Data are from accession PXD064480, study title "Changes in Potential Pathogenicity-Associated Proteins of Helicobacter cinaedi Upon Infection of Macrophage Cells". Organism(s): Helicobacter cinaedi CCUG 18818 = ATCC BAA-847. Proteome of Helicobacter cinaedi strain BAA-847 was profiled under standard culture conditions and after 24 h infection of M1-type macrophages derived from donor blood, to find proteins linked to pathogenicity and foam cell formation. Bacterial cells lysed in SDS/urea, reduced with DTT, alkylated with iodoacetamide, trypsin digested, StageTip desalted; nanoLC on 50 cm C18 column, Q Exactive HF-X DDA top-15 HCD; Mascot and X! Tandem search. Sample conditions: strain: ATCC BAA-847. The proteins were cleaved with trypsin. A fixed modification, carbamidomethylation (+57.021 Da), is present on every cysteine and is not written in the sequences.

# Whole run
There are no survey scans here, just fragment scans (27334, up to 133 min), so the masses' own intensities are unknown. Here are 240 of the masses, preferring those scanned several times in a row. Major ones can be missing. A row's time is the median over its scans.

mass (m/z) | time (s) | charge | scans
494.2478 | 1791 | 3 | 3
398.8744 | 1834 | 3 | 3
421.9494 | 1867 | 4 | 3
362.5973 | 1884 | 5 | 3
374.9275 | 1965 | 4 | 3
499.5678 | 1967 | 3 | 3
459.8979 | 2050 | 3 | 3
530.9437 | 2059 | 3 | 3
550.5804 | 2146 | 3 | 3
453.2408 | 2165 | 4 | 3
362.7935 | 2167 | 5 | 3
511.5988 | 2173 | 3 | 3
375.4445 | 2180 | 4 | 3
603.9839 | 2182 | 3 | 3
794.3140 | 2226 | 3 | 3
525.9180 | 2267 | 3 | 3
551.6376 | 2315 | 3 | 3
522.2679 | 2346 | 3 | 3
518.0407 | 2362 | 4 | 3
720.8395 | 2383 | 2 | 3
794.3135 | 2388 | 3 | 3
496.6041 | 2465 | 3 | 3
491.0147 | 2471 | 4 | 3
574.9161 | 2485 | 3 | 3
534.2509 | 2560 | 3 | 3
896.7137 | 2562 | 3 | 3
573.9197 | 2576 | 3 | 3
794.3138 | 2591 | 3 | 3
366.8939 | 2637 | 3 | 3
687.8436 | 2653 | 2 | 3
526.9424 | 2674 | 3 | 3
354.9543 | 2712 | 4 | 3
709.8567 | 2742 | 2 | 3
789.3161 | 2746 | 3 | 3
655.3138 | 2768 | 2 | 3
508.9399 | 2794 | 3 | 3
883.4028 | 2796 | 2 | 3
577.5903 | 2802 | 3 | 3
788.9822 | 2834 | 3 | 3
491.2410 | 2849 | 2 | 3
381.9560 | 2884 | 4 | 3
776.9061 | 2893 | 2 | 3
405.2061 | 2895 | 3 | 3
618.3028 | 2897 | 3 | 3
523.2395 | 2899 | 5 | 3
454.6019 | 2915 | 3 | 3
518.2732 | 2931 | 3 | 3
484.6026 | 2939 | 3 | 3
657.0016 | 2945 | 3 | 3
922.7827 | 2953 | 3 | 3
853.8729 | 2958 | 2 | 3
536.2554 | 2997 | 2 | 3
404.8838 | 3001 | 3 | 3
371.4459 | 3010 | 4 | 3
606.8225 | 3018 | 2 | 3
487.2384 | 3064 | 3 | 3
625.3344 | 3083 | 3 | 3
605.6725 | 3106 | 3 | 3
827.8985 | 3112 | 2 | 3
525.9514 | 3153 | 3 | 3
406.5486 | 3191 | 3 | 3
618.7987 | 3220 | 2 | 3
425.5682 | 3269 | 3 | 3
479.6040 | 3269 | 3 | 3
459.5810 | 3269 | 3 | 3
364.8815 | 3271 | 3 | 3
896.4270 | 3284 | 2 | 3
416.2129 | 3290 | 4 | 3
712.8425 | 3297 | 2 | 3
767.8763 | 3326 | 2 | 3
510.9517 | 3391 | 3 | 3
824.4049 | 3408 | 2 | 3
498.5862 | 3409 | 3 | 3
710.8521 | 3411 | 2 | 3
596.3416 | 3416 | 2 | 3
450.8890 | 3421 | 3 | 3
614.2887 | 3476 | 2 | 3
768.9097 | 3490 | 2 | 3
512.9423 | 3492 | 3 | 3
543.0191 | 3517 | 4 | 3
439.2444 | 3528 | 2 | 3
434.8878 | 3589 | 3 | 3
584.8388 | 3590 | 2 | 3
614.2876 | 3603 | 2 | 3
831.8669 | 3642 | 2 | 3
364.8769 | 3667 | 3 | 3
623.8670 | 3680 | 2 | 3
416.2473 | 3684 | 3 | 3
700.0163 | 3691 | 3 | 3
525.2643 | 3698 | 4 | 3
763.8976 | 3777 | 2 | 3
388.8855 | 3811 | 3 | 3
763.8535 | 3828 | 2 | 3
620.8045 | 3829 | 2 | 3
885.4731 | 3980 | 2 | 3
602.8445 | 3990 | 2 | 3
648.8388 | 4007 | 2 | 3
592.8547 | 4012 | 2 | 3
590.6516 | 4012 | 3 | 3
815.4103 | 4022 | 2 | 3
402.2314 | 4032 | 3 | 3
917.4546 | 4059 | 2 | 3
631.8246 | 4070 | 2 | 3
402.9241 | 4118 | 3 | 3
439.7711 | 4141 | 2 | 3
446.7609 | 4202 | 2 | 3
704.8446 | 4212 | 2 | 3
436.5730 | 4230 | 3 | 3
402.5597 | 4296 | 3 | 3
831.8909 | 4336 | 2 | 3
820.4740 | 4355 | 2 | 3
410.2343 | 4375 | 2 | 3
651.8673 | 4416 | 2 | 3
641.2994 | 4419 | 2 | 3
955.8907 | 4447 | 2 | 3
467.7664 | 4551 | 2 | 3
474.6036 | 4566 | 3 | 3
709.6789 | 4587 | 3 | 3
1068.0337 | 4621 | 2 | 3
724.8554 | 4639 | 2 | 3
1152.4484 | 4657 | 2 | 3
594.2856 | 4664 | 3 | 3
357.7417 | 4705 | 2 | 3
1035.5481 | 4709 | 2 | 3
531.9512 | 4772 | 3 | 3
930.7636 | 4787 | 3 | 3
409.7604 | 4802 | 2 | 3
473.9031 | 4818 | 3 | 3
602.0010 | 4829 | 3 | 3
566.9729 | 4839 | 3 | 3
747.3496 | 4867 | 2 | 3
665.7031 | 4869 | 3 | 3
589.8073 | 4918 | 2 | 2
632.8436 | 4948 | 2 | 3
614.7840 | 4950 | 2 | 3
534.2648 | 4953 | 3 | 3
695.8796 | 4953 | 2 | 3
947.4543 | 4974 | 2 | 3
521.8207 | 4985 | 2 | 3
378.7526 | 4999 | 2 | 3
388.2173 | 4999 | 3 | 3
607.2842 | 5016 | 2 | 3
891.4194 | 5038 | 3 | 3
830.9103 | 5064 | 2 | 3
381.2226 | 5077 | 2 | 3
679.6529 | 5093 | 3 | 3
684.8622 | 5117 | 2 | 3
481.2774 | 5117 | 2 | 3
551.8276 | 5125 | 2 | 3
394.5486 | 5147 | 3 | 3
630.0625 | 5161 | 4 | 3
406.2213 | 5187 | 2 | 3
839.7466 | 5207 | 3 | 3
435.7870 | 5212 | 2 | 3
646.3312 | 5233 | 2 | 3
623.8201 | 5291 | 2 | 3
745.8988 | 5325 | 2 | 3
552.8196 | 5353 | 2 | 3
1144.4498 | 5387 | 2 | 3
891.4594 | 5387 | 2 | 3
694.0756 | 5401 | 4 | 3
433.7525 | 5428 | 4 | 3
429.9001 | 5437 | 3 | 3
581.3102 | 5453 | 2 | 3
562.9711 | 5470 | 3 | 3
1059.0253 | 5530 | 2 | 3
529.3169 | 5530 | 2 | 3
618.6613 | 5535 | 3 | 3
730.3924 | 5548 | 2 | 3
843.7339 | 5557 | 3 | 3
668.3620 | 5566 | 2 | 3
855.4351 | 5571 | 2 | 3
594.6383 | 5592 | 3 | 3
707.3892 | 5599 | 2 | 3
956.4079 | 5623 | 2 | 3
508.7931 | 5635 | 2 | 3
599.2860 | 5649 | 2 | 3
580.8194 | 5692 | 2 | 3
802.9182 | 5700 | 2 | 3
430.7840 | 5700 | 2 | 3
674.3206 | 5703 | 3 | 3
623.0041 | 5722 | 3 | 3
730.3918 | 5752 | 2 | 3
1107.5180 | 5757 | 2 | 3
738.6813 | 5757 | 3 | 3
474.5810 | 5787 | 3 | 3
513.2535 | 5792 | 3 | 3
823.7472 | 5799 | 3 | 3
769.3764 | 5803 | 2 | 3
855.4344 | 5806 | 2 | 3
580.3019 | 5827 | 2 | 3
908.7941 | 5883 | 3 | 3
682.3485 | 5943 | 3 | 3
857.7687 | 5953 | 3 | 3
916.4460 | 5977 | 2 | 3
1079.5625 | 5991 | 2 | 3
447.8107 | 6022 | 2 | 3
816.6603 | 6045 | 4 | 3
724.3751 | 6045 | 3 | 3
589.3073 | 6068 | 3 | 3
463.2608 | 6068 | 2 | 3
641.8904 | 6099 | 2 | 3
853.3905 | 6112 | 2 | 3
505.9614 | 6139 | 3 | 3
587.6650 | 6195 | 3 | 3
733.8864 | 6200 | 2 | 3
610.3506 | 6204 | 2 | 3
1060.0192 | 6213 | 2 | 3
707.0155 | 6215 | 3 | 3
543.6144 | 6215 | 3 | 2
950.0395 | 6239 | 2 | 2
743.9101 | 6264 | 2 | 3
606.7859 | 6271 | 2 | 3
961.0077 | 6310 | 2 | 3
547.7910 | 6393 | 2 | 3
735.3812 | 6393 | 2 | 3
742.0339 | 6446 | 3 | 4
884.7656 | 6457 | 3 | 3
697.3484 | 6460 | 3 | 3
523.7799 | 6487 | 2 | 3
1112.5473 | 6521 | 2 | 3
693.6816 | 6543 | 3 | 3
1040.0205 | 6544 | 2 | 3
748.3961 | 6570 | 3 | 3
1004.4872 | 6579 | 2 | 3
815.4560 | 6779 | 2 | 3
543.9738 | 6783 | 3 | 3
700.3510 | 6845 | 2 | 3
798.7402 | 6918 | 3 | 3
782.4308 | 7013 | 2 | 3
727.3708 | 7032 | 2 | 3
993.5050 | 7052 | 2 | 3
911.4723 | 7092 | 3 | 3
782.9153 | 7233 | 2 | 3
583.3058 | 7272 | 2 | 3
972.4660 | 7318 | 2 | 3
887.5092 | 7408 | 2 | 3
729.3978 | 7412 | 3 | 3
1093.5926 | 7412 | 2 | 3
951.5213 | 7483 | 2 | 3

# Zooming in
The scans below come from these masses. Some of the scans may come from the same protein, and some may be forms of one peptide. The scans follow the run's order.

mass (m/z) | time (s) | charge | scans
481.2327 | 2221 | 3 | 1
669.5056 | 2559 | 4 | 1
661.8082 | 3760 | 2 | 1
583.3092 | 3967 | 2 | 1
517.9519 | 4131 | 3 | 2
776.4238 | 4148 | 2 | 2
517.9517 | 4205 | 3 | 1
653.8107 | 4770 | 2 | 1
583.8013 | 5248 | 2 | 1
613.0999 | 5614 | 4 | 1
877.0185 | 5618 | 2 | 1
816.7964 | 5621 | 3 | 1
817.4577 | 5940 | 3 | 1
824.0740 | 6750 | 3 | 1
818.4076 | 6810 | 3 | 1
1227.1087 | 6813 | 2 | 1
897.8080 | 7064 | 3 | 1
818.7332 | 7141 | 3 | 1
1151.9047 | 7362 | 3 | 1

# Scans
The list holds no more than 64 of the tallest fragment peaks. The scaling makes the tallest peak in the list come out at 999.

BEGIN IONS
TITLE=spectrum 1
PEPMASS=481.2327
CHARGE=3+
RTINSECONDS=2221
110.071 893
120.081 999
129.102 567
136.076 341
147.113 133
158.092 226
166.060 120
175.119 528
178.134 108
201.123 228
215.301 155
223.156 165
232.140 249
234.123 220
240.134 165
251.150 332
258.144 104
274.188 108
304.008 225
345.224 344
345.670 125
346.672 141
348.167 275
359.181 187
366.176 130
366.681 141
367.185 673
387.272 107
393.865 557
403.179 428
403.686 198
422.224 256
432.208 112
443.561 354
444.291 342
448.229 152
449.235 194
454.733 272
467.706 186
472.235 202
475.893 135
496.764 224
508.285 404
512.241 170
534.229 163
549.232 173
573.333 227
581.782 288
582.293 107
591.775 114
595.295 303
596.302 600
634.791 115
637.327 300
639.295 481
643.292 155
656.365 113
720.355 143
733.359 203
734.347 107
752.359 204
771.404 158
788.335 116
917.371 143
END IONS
Sequence: FDRDRDEYIGR (prob. 0.99)
Peak labels:
175.119,y1 +R
232.140,y2 +G
345.224,y3 +I
508.285,y4 +Y
637.327,y5 +E
752.359,y6 +D
454.733,y7++ +R
512.241,y8++ +D
393.865,y9+++ +R
432.208,y10+++ +D
534.229,b4
345.670,b5++ +R
403.179,b6++ +D
467.706,b7++ +E
549.232,b8++ +Y
158.092,y1-NH3
734.347,y6-H2O
581.782,y9-NH3++
639.295,y10-NH3++
788.335,b6-NH3
917.371,b7-NH3
120.081,imm. F
136.076,imm. Y

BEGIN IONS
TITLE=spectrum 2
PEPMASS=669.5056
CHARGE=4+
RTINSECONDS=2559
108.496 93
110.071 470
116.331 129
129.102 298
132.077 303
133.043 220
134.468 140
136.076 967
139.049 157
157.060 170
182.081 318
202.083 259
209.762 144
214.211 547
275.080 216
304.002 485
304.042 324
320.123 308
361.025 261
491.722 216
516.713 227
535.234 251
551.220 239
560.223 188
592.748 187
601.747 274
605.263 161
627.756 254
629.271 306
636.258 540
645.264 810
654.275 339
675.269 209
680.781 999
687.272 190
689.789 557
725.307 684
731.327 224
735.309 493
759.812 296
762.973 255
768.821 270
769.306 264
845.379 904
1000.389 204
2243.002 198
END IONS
Sequence: no reliable match

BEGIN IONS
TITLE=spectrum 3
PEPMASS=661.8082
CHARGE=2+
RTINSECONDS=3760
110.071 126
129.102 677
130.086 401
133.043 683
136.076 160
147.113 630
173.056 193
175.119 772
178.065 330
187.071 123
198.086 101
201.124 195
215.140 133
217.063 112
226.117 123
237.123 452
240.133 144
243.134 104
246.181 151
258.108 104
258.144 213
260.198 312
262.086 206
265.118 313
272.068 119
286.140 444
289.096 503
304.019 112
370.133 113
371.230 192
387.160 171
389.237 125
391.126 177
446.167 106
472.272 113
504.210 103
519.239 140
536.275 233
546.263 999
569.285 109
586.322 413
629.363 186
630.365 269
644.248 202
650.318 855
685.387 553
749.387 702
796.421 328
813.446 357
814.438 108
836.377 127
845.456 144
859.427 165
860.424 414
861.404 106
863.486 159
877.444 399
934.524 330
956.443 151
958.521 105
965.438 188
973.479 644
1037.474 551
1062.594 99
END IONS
Sequence: DGLCQVNM(+15.99)ELK (prob. 0.99)
Peak labels:
147.113,y1 +K
260.198,y2 +L
389.237,y3 +E
536.275,y4 +M(+15.99)
650.318,y5 +N
749.387,y6 +V
877.444,y7 +Q
1037.474,y8 +C
519.239,y8++
173.056,b2 +DG
286.140,b3 +L
446.167,b4 +C
129.102,y1-H2O
130.086,y1-NH3
371.230,y3-H2O
586.322,y5-CH4SO
685.387,y6-CH4SO
813.446,y7-CH4SO
859.427,y7-H2O
860.424,y7-NH3
973.479,y8-CH4SO
258.144,a3
391.126,internal NM(+15.99)E
504.210,internal NM(+15.99)EL
133.043,imm. C(cam)

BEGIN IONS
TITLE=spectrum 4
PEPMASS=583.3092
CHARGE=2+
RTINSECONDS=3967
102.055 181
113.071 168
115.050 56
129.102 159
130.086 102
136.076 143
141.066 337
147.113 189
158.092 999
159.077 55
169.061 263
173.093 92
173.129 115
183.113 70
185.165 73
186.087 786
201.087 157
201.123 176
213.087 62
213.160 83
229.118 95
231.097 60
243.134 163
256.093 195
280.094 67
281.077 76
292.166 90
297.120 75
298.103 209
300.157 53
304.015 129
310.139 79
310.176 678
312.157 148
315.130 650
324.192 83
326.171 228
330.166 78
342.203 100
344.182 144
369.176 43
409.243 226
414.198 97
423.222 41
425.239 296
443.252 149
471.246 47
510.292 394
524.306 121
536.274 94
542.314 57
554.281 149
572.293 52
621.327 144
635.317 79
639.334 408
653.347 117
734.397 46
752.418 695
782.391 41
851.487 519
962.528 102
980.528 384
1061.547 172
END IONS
Sequence: NAEVLETVYK (prob. 0.99)
Peak labels:
147.113,y1 +K
310.176,y2 +Y
409.243,y3 +V
510.292,y4 +T
639.334,y5 +E
752.418,y6 +L
851.487,y7 +V
980.528,y8 +E
186.087,b2 +NA
315.130,b3 +E
414.198,b4 +V
129.102,y1-H2O
130.086,y1-NH3
292.166,y2-H2O
621.327,y5-H2O
962.528,y8-H2O
169.061,b2-NH3
297.120,b3-H2O
298.103,b3-NH3
158.092,a2
173.093,internal AE-CO
173.129,internal TV-CO
183.113,internal TV-H2O
185.165,internal VL-CO
201.087,internal AE
201.123,internal TV
213.087,internal ET-H2O
213.160,internal VL
229.118,internal EV
231.097,internal ET
243.134,internal LE
300.157,internal AEV
312.157,internal ETV-H2O
324.192,internal EVL-H2O
326.171,internal LET-H2O
330.166,internal ETV
342.203,internal EVL
344.182,internal LET
443.252,internal VLET
471.246,internal EVLE
102.055,imm. E
136.076,imm. Y

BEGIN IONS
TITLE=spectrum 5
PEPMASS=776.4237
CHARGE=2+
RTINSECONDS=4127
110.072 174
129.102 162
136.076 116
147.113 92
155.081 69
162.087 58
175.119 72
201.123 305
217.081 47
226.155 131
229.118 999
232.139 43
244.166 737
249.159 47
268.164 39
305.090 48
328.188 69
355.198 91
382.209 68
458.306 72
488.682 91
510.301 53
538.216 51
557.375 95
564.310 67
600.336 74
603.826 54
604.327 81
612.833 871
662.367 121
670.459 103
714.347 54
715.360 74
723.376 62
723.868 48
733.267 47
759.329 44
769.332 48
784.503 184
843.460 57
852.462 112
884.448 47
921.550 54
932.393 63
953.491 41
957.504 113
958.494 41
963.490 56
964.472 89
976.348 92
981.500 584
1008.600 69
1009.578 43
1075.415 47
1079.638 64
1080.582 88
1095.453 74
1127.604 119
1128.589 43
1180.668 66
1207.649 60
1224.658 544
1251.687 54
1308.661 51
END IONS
Sequence: VEVPGLNKDNLEPK (prob. 0.99)
Peak labels:
147.113,y1 +K
244.166,y2 +P
600.336,y5 +NLE
715.360,y6 +D
843.460,y7 +K
957.504,y8 +N
1127.604,y10 +GL
564.310,y10++
1224.658,y11 +P
612.833,y11++
662.367,y12++ +V
229.118,b2 +VE
328.188,b3 +V
129.102,y1-H2O
226.155,y2-H2O
355.198,y3-H2O
603.826,y11-H2O++
201.123,a2
155.081,internal PG
268.164,internal PGL
382.209,internal PGLN
510.301,internal PGLNK

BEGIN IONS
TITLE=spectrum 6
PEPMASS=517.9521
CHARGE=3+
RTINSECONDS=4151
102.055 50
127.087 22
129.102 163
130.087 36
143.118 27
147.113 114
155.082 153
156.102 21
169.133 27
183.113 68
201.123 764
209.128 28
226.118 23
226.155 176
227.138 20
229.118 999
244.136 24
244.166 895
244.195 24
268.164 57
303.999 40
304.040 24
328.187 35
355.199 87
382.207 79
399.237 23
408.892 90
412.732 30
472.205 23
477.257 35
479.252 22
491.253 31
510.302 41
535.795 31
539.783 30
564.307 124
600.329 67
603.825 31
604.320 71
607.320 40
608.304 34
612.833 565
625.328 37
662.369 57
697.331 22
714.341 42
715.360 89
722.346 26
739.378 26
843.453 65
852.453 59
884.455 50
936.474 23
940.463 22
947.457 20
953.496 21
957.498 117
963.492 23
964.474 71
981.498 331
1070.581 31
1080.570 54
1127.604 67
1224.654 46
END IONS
Same neutral mass as scan 5, in a different charge state and at about the same time. Shared peaks include scan 5's y6, y7, y8, y10, y10++, y11, y11++ and y12++.
Sequence: VEVPGLNKDNLEPK (prob. 0.99)
Peak labels:
147.113,y1 +K
244.166,y2 +P
600.329,y5 +NLE
715.360,y6 +D
843.453,y7 +K
957.498,y8 +N
479.252,y8++
1070.581,y9 +L
535.795,y9++
1127.604,y10 +G
564.307,y10++
1224.654,y11 +P
612.833,y11++
408.892,y11+++
662.369,y12++ +V
229.118,b2 +VE
328.187,b3 +V
129.102,y1-H2O
130.087,y1-NH3
226.155,y2-H2O
227.138,y2-NH3
355.199,y3-H2O
940.463,y8-NH3
603.825,y11-H2O++
604.320,y11-NH3++
201.123,a2
127.087,internal PG-CO
155.082,internal PG
268.164,internal PGL
382.207,internal PGLN
472.205,internal DNLE
510.302,internal PGLNK
625.328,internal PGLNKD
102.055,imm. E

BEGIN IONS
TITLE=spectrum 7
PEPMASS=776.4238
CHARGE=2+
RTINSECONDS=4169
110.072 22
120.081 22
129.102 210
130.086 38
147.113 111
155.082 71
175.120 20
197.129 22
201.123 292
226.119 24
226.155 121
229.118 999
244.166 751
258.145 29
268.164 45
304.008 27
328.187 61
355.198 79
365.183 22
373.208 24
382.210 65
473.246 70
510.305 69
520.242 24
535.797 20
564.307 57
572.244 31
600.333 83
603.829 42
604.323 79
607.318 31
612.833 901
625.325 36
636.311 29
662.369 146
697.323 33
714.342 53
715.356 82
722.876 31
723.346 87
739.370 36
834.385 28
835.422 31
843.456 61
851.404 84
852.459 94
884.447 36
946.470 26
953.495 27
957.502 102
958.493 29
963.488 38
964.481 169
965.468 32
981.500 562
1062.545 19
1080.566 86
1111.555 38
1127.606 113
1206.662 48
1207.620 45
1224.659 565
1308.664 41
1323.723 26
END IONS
Same precursor as scan 5. Recurring here: scan 5's y6, y7, y8, y10, y10++, y11, y11++ and y12++.
Sequence: VEVPGLNKDNLEPK (prob. 0.99)
Peak labels:
147.113,y1 +K
244.166,y2 +P
373.208,y3 +E
600.333,y5 +NL
715.356,y6 +D
843.456,y7 +K
957.502,y8 +N
535.797,y9++ +L
1127.606,y10 +G
564.307,y10++
1224.659,y11 +P
612.833,y11++
1323.723,y12 +V
662.369,y12++
229.118,b2 +VE
328.187,b3 +V
129.102,y1-H2O
130.086,y1-NH3
226.155,y2-H2O
355.198,y3-H2O
603.829,y11-H2O++
604.323,y11-NH3++
201.123,a2
155.082,internal PG
197.129,internal VP
268.164,internal PGL
382.210,internal PGLN
510.305,internal PGLNK
Likely also present: EAQNFLQSYPNSR [z=2] - y1 175.120, y4 473.246, y5 636.311, y6 723.346, y7 851.404, y8 964.481, y9 1111.555

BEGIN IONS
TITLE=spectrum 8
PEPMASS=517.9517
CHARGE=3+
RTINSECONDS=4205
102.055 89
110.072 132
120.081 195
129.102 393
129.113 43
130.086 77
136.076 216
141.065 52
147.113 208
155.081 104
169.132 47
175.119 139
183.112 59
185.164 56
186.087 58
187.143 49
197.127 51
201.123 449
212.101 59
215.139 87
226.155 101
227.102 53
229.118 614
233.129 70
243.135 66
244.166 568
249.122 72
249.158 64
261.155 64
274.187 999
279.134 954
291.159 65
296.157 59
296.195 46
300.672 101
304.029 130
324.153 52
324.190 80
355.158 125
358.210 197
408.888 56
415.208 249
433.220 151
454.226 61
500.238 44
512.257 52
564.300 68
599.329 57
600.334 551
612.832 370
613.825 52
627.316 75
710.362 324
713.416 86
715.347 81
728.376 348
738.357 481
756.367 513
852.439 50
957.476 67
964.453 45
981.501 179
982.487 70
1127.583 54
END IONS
The same neutral mass as scan 7, at another charge. The peaks in common include that scan's b2, y1, y2, y5, y10++ and y11++.
Sequence: VEVPGLNKDNLEPK (prob. 0.90)
Peak labels:
147.113,y1 +K
244.166,y2 +P
600.334,y5 +NLE
300.672,y5++
564.300,y10++
612.832,y11++ +P
408.888,y11+++
229.118,b2 +VE
129.102,y1-H2O
130.086,y1-NH3
226.155,y2-H2O
201.123,a2
454.226,internal NLEP
102.055,imm. E

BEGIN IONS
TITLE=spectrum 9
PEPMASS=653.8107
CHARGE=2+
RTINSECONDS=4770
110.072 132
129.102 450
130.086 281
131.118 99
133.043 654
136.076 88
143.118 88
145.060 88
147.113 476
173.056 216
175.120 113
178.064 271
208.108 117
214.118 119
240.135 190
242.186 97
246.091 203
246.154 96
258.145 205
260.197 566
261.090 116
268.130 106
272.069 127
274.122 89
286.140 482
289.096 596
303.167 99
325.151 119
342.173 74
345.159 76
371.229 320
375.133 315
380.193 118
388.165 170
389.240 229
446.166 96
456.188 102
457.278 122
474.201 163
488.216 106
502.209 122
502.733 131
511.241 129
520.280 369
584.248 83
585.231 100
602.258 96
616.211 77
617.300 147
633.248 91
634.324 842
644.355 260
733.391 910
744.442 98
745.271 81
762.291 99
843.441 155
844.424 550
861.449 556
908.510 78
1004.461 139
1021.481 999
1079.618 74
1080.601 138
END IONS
Relative to scan 3, the neutral mass is about 16.00 Da lighter. Shared peaks include scan 3's b2, b3, b4, y1, y2 and y3. Moved by the same mass: that scan's y4 to 520.280, y5 to 634.324, y6 to 733.391, y7 to 861.449, y8 to 1021.481.
Sequence: DGLCQVNMELK (prob. 0.99)
Peak labels:
147.113,y1 +K
260.197,y2 +L
389.240,y3 +E
520.280,y4 +M
634.324,y5 +N
733.391,y6 +V
861.449,y7 +Q
1021.481,y8 +C
511.241,y8++
173.056,b2 +DG
286.140,b3 +L
446.166,b4 +C
129.102,y1-H2O
130.086,y1-NH3
242.186,y2-H2O
371.229,y3-H2O
617.300,y5-NH3
843.441,y7-H2O
844.424,y7-NH3
1004.461,y8-NH3
502.733,y8-NH3++
268.130,b3-H2O
145.060,a2
258.145,a3
214.118,internal VN
246.091,internal NM
261.090,internal ME
274.122,internal LC
289.096,internal CQ
345.159,internal VNM
375.133,internal NME
388.165,internal CQV
474.201,internal VNME
488.216,internal NMEL
502.209,internal CQVN
133.043,imm. C(cam)

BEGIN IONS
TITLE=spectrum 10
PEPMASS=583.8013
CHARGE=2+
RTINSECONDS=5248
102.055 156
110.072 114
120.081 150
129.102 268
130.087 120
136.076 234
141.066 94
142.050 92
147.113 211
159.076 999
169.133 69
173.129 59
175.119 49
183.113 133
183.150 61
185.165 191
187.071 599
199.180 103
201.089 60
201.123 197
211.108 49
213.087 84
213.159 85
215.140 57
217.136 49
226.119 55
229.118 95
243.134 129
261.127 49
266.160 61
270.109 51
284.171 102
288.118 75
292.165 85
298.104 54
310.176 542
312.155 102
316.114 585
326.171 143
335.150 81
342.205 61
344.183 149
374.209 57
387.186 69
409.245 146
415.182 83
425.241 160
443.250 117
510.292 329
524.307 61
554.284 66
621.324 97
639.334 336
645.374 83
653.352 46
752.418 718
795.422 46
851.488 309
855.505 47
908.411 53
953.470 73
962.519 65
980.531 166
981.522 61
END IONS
Relative to scan 4, the neutral mass is about 0.98 Da heavier. Shared peaks include that scan's y1, y2, y3, y4, y5, y6, y7 and y8. Moved by the same mass: that scan's b2 to 187.071, b3 to 316.114, b4 to 415.182.
Sequence: N(+0.98)AEVLETVYK (prob. 0.98)
Peak labels:
147.113,y1 +K
310.176,y2 +Y
409.245,y3 +V
510.292,y4 +T
639.334,y5 +E
752.418,y6 +L
851.488,y7 +V
980.531,y8 +E
187.071,b2 +N(+0.98)A
316.114,b3 +E
415.182,b4 +V
129.102,y1-H2O
130.087,y1-NH3
292.165,y2-H2O
621.324,y5-H2O
962.519,y8-H2O
298.104,b3-H2O
159.076,a2
288.118,a3
387.186,a4
173.129,internal TV-CO
183.113,internal TV-H2O
185.165,internal VL-CO
201.089,internal AE
201.123,internal TV
211.108,internal EV-H2O
213.159,internal VL
215.140,internal LE-CO
229.118,internal EV
243.134,internal LE
326.171,internal LET-H2O
342.205,internal EVL
344.183,internal LET
443.250,internal VLET
102.055,imm. E
136.076,imm. Y

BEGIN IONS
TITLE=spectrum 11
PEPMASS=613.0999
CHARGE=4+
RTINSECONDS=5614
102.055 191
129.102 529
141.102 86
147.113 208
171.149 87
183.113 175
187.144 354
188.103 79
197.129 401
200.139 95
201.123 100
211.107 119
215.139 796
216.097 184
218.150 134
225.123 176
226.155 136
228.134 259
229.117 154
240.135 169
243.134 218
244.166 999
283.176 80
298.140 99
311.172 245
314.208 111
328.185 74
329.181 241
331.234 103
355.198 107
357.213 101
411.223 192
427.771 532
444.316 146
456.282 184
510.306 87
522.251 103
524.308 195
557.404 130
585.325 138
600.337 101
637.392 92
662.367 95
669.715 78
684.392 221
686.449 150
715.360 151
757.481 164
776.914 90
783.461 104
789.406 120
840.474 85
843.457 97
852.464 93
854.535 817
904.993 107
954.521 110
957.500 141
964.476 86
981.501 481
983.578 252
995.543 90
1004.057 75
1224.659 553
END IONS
Sequence: INTLVVEKVEVPGLNKDNLEPK isolated at M+1 (prob. 0.99)
Peak labels:
147.113,y1 +K
244.166,y2 +P
600.337,y5 +NLE
715.360,y6 +D
843.457,y7 +K
957.500,y8 +N
1224.659,y11 +PGL
662.367,y12++ +V
840.474,y15++ +KVE
904.993,y16++ +E
954.521,y17++ +V
1004.057,y18++ +V
669.715,y18+++
228.134,b2 +IN
329.181,b3 +T
129.102,y1-H2O
226.155,y2-H2O
355.198,y3-H2O
995.543,y18-NH3++
211.107,b2-NH3
311.172,b3-H2O
524.308,b5-NH3
200.139,a2
314.208,internal TLV
328.185,internal VVE
357.213,internal VEK
456.282,internal VVEK
510.306,internal PGLNK
102.055,imm. E

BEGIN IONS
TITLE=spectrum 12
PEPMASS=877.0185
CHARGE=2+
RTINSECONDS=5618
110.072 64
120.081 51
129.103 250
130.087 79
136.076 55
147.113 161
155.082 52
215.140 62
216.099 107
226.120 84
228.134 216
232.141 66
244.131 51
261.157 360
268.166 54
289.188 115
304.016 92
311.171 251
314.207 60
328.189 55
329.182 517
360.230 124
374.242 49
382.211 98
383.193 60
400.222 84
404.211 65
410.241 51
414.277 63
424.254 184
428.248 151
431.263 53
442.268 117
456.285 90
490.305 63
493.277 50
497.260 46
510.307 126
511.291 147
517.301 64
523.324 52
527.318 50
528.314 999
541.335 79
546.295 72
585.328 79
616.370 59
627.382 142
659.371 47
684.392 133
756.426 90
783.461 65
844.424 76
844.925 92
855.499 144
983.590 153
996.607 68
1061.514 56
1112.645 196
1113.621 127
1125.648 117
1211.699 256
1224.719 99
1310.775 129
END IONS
Sequence: INTLVVEKVEVPGLNK isolated at M+1 (prob. 0.99)
Peak labels:
147.113,y1 +K
261.157,y2 +N
374.242,y3 +L
431.263,y4 +G
528.314,y5 +P
627.382,y6 +V
756.426,y7 +E
855.499,y8 +V
428.248,y8++
983.590,y9 +K
1112.645,y10 +E
1211.699,y11 +V
1310.775,y12 +V
228.134,b2 +IN
329.182,b3 +T
442.268,b4 +L
541.335,b5 +V
996.607,b9
1125.648,b10 +E
1224.719,b11 +V
129.103,y1-H2O
130.087,y1-NH3
244.131,y2-NH3
511.291,y5-NH3
311.171,b3-H2O
424.254,b4-H2O
523.324,b5-H2O
155.082,internal PG
215.140,internal TL
216.099,internal NT
268.166,internal PGL
314.207,internal TLV
328.189,internal VVE
382.211,internal PGLN
383.193,internal EVPG
456.285,internal VVEK

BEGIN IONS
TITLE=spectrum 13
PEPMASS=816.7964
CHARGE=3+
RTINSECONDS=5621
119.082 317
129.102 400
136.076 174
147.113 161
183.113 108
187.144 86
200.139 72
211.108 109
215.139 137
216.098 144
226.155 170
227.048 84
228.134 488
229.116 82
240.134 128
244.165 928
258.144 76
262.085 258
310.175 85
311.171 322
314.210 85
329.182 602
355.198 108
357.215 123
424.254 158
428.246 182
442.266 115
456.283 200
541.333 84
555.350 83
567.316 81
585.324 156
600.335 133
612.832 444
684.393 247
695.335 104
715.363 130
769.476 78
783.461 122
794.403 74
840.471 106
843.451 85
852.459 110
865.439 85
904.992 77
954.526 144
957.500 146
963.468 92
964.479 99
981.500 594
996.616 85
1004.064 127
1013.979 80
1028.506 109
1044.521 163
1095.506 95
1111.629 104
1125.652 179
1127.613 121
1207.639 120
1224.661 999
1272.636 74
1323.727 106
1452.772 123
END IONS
Compared with scan 6, this peptide measures about 896.53 Da heavier. Shared peaks include scan 6's y2, y5, y6, y7, y8, y10, y11 and y11++. Shifted by that mass: scan 6's b2 to 1125.652 (b10 here).
Sequence: INTLVVEKVEVPGLNKDNLEPK (prob. 0.99)
Peak labels:
147.113,y1 +K
244.165,y2 +P
600.335,y5 +NLE
715.363,y6 +D
843.451,y7 +K
957.500,y8 +N
1127.613,y10 +GL
1224.661,y11 +P
612.832,y11++
1323.727,y12 +V
1452.772,y13 +E
840.471,y15++ +KV
904.992,y16++ +E
954.526,y17++ +V
1004.064,y18++ +V
228.134,b2 +IN
329.182,b3 +T
442.266,b4 +L
541.333,b5 +V
996.616,b9
1125.652,b10 +E
129.102,y1-H2O
226.155,y2-H2O
355.198,y3-H2O
1207.639,y11-NH3
211.108,b2-NH3
311.171,b3-H2O
424.254,b4-H2O
200.139,a2
187.144,internal TL-CO
215.139,internal TL
216.098,internal NT
240.134,internal EK-H2O
258.144,internal EK
314.210,internal TLV
357.215,internal VEK
456.283,internal VVEK
Likely also present: TCYTADATGHTMLYAVANEAYK [z=3] - b2 262.085, y2 310.175, y6 695.335, y7 794.403, y8 865.439, y9 1028.506, y11 1272.636

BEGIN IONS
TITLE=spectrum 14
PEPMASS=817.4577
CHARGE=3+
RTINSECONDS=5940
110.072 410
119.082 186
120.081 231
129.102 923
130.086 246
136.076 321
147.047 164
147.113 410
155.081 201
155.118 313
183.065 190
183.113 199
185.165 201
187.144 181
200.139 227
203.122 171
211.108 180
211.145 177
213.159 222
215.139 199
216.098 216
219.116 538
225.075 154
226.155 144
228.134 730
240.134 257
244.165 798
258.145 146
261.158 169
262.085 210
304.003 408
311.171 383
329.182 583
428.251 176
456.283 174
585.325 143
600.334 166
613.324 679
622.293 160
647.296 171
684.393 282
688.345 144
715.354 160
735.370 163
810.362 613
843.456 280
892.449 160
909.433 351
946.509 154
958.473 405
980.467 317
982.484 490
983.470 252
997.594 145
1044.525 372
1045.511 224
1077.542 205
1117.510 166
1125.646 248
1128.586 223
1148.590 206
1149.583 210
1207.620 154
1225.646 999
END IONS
Sequence: INTLVVEKVEVPGLN(+0.98)KDNLEPK isolated at M+1 (prob. 0.90)
Peak labels:
147.113,y1 +K
244.165,y2 +P
600.334,y5 +NLE
715.354,y6 +D
843.456,y7 +K
1128.586,y10 +GLN(+0.98)
1225.646,y11 +P
613.324,y11++
228.134,b2 +IN
329.182,b3 +T
1125.646,b10
129.102,y1-H2O
130.086,y1-NH3
226.155,y2-H2O
1207.620,y11-H2O
946.509,y17-NH3++
211.108,b2-NH3
311.171,b3-H2O
200.139,a2
428.251,internal NTLV
456.283,internal VVEK

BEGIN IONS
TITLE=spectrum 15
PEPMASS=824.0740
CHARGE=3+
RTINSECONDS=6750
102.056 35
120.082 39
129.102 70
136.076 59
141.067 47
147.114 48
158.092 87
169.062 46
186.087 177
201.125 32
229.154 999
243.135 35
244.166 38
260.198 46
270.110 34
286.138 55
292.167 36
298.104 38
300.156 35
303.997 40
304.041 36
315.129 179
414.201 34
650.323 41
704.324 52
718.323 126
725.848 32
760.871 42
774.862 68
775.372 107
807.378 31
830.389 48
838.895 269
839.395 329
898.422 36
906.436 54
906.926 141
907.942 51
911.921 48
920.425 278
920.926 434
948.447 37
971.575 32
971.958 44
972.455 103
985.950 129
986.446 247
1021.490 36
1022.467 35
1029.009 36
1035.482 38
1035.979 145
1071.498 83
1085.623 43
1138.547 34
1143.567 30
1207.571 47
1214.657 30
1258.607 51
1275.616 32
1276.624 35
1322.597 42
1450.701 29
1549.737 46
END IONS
Sequence: NAEVLETVYKDGLCQVNM(+15.99)ELK isolated at M+1 (prob. 0.99)
Peak labels:
147.114,y1 +K
260.198,y2 +L
650.323,y5 +NM(+15.99)E
1207.571,y10
1322.597,y11 +D
1450.701,y12 +K
725.848,y12++
807.378,y13++ +Y
971.958,y16++ +ETV
186.087,b2 +NA
315.129,b3 +E
414.201,b4 +V
129.102,y1-H2O
1258.607,y11-CH4SO
898.422,y15-H2O++
169.062,b2-NH3
298.104,b3-NH3
158.092,a2
102.056,imm. E
136.076,imm. Y
972.455,y16++ M+1

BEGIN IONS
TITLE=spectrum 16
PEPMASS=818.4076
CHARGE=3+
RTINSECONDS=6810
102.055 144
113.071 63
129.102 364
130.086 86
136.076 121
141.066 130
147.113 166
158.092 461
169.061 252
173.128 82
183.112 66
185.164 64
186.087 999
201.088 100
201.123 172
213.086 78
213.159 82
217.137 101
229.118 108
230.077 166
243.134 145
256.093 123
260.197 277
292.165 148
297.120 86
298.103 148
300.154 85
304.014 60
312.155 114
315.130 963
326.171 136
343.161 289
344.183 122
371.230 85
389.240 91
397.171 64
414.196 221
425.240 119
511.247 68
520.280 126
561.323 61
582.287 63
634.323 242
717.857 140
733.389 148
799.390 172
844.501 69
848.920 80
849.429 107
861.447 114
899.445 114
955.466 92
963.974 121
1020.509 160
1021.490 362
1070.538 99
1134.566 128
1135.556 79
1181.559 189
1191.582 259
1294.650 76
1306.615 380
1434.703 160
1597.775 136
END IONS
Relative to scan 9, this peptide measures about 1146.59 Da heavier. The peaks in common include scan 9's y2, y3, y4, y5, y6, y7, y8 and y8++.
Sequence: NAEVLETVYKDGLCQVNMELK (prob. 0.99)
Peak labels:
147.113,y1 +K
260.197,y2 +L
389.240,y3 +E
520.280,y4 +M
634.323,y5 +N
733.389,y6 +V
861.447,y7 +Q
1021.490,y8 +C
511.247,y8++
1134.566,y9 +L
1191.582,y10 +G
1306.615,y11 +D
1434.703,y12 +K
717.857,y12++
1597.775,y13 +Y
799.390,y13++
848.920,y14++ +V
899.445,y15++ +T
963.974,y16++ +E
1020.509,y17++ +L
186.087,b2 +NA
315.130,b3 +E
414.196,b4 +V
129.102,y1-H2O
130.086,y1-NH3
371.230,y3-H2O
955.466,y16-NH3++
169.061,b2-NH3
297.120,b3-H2O
298.103,b3-NH3
397.171,b4-NH3
158.092,a2
173.128,internal TV-CO
183.112,internal TV-H2O
185.164,internal VL-CO
201.088,internal AE
201.123,internal TV
213.159,internal VL
229.118,internal EV
243.134,internal LE
292.165,internal YK
300.154,internal AEV
326.171,internal LET-H2O
344.183,internal LET
102.055,imm. E
136.076,imm. Y
849.429,y14++ M+1
Likely also present: NDLIGGALWDAYSNK [z=2] - b2 230.077, b3 343.161, y5 582.287, y11 1181.559, y12 1294.650

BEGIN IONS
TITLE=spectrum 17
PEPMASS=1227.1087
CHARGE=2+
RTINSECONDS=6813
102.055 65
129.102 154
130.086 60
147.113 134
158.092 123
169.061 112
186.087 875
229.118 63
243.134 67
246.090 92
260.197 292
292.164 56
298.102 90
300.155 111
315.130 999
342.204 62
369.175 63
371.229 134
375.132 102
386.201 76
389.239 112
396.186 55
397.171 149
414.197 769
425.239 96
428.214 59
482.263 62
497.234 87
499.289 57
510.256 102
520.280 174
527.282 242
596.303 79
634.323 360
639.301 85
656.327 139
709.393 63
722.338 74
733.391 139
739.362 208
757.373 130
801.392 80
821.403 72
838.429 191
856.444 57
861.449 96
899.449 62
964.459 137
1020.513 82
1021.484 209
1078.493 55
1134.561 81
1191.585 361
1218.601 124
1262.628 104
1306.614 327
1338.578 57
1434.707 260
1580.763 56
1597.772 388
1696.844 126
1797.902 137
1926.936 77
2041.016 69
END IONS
Same neutral mass as scan 16, in a different charge state and at about the same time. Shared peaks include that scan's y8, y9, y10, y11, y12, y13, y15++ and y17++.
Sequence: NAEVLETVYKDGLCQVNMELK (prob. 0.99)
Peak labels:
147.113,y1 +K
260.197,y2 +L
389.239,y3 +E
520.280,y4 +M
634.323,y5 +N
733.391,y6 +V
861.449,y7 +Q
1021.484,y8 +C
1134.561,y9 +L
1191.585,y10 +G
1306.614,y11 +D
1434.707,y12 +K
1597.772,y13 +Y
1696.844,y14 +V
1797.902,y15 +T
899.449,y15++
1926.936,y16 +E
1020.513,y17++ +L
186.087,b2 +NA
315.130,b3 +E
414.197,b4 +V
527.282,b5 +L
656.327,b6 +E
757.373,b7 +T
856.444,b8 +V
1262.628,b11 +YKD
129.102,y1-H2O
130.086,y1-NH3
371.229,y3-H2O
169.061,b2-NH3
298.102,b3-NH3
396.186,b4-H2O
397.171,b4-NH3
510.256,b5-NH3
639.301,b6-NH3
739.362,b7-H2O
838.429,b8-H2O
158.092,a2
386.201,a4
499.289,a5
1218.601,precursor-NH3++
229.118,internal EV
243.134,internal LE
246.090,internal NM
292.164,internal YK
300.155,internal AEV
342.204,internal EVL
375.132,internal NME
102.055,imm. E

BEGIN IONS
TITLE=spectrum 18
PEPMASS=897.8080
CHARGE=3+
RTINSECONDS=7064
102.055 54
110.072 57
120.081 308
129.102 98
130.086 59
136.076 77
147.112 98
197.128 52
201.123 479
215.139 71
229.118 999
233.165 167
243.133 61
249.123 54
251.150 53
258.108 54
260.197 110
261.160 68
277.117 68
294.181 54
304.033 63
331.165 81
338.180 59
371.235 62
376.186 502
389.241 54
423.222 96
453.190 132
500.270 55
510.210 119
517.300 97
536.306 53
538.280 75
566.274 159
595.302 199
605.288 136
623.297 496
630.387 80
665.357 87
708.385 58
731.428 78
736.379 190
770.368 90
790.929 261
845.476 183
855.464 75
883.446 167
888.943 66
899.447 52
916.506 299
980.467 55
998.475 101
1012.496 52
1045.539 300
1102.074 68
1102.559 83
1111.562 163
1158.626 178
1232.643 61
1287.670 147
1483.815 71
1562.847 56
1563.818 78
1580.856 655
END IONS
Sequence: VEFLGPMSHIPPVELEANTLQELK (prob. 0.99)
Peak labels:
147.112,y1 +K
260.197,y2 +L
389.241,y3 +E
517.300,y4 +Q
630.387,y5 +L
731.428,y6 +T
845.476,y7 +N
916.506,y8 +A
1045.539,y9 +E
1158.626,y10 +L
1287.670,y11 +E
1483.815,y13 +PV
1580.856,y14 +P
790.929,y14++
1102.074,y20++
229.118,b2 +VE
376.186,b3 +F
998.475,b9
1111.562,b10 +I
129.102,y1-H2O
130.086,y1-NH3
371.235,y3-H2O
500.270,y4-NH3
1562.847,y14-H2O
1563.818,y14-NH3
980.467,b9-H2O
201.123,a2
197.128,internal PV
215.139,internal TL
233.165,internal FL-CO
243.133,internal EL
249.123,internal EF-CO
251.150,internal HI
258.108,internal QE
261.160,internal FL
277.117,internal EF
294.181,internal PPV
338.180,internal SHI
423.222,internal PPVE
453.190,internal PMSH
536.306,internal PPVEL
566.274,internal PMSHI
102.055,imm. E
110.072,imm. H
120.081,imm. F

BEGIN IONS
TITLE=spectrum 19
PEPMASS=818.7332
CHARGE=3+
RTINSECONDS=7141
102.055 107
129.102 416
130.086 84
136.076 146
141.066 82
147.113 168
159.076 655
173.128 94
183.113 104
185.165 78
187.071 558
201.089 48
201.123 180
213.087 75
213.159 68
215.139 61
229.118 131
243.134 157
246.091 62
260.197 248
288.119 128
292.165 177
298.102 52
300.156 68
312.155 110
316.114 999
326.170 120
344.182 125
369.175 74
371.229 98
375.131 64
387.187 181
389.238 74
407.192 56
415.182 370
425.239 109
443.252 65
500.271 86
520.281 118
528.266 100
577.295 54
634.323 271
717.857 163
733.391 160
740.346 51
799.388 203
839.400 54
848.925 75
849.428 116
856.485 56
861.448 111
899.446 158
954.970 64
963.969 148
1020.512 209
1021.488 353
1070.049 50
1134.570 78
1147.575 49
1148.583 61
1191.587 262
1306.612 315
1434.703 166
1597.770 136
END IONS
Against scan 17, this peptide measures about 0.97 Da heavier. Shared peaks include that scan's y8, y9, y10, y11, y12, y13, y15++ and y17++. Shifted by that mass: scan 17's b3 to 316.114, b4 to 415.182, b5 to 528.266.
Sequence: N(+0.98)AEVLETVYKDGLCQVNMELK (prob. 0.98)
Peak labels:
147.113,y1 +K
260.197,y2 +L
389.238,y3 +E
520.281,y4 +M
634.323,y5 +N
733.391,y6 +V
861.448,y7 +Q
1021.488,y8 +C
1134.570,y9 +L
1191.587,y10 +G
1306.612,y11 +D
1434.703,y12 +K
717.857,y12++
1597.770,y13 +Y
799.388,y13++
848.925,y14++ +V
899.446,y15++ +T
963.969,y16++ +E
1020.512,y17++ +L
1070.049,y18++ +V
187.071,b2 +N(+0.98)A
316.114,b3 +E
415.182,b4 +V
528.266,b5 +L
1148.583,b10
129.102,y1-H2O
130.086,y1-NH3
371.229,y3-H2O
954.970,y16-H2O++
298.102,b3-H2O
740.346,b7-H2O
159.076,a2
288.119,a3
387.187,a4
500.271,a5
173.128,internal TV-CO
183.113,internal TV-H2O
185.165,internal VL-CO
201.089,internal AE
201.123,internal TV
213.159,internal VL
215.139,internal LE-CO
229.118,internal EV
243.134,internal LE
246.091,internal NM
292.165,internal YK
300.156,internal AEV
326.170,internal LET-H2O
344.182,internal LET
375.131,internal NME
407.192,internal YKD
443.252,internal VLET
102.055,imm. E
136.076,imm. Y
849.428,y14++ M+1

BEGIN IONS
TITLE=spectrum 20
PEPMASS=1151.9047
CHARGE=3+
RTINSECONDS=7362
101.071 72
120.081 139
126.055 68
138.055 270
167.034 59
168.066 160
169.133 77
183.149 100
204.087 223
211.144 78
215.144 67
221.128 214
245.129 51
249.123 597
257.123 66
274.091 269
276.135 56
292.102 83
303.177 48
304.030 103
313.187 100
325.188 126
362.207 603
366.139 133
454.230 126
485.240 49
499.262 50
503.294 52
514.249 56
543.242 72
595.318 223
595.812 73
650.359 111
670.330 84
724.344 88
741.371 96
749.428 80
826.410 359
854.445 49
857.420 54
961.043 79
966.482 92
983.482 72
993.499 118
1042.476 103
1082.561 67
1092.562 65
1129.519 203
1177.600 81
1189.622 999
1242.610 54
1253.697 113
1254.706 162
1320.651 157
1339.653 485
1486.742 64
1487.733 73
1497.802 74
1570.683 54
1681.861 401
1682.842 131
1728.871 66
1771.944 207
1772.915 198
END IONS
Sequence: not identified

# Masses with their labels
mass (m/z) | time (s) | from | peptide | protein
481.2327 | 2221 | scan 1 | FDRDRDEYIGR | Lipoprotein (A0AAI8MM06)
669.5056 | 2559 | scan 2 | unknown | -
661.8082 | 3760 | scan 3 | DGLCQVNM(+15.99)ELK | Lipoprotein (A0AAI8MM06)
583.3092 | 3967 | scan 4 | NAEVLETVYK | Lipoprotein (A0AAI8MM06)
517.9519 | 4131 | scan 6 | VEVPGLNKDNLEPK | Lipoprotein (A0AAI8MM06)
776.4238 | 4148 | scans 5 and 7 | VEVPGLNKDNLEPK | Lipoprotein (A0AAI8MM06)
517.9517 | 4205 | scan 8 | VEVPGLNKDNLEPK | Lipoprotein (A0AAI8MM06)
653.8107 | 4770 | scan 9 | DGLCQVNMELK | Lipoprotein (A0AAI8MM06)
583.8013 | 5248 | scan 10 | N(+0.98)AEVLETVYK | Lipoprotein (A0AAI8MM06)
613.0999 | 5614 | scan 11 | INTLVVEKVEVPGLNKDNLEPK isolated at M+1 | Lipoprotein (A0AAI8MM06)
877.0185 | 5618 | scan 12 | INTLVVEKVEVPGLNK isolated at M+1 | Lipoprotein (A0AAI8MM06)
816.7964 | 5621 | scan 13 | INTLVVEKVEVPGLNKDNLEPK | Lipoprotein (A0AAI8MM06)
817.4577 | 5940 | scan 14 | INTLVVEKVEVPGLN(+0.98)KDNLEPK isolated at M+1 | Lipoprotein (A0AAI8MM06)
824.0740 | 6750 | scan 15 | NAEVLETVYKDGLCQVNM(+15.99)ELK isolated at M+1 | Lipoprotein (A0AAI8MM06)
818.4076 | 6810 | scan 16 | NAEVLETVYKDGLCQVNMELK | Lipoprotein (A0AAI8MM06)
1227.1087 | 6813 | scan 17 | NAEVLETVYKDGLCQVNMELK | Lipoprotein (A0AAI8MM06)
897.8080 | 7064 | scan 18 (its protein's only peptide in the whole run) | VEFLGPMSHIPPVELEANTLQELK | moaD (rests on one peptide)
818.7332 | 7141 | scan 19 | N(+0.98)AEVLETVYKDGLCQVNMELK | Lipoprotein (A0AAI8MM06)
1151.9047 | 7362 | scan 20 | unknown | -

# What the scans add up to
- Scans 1, 3, 4, 5, 6, 7, 8, 9, 10, 11, 12, 13, 14, 15, 16, 17 and 19: 7 peptides of Lipoprotein (HCBAA847_0147, A0AAI8MM06). These scans cover residues 80-112 and 201-221 of its 236 residues.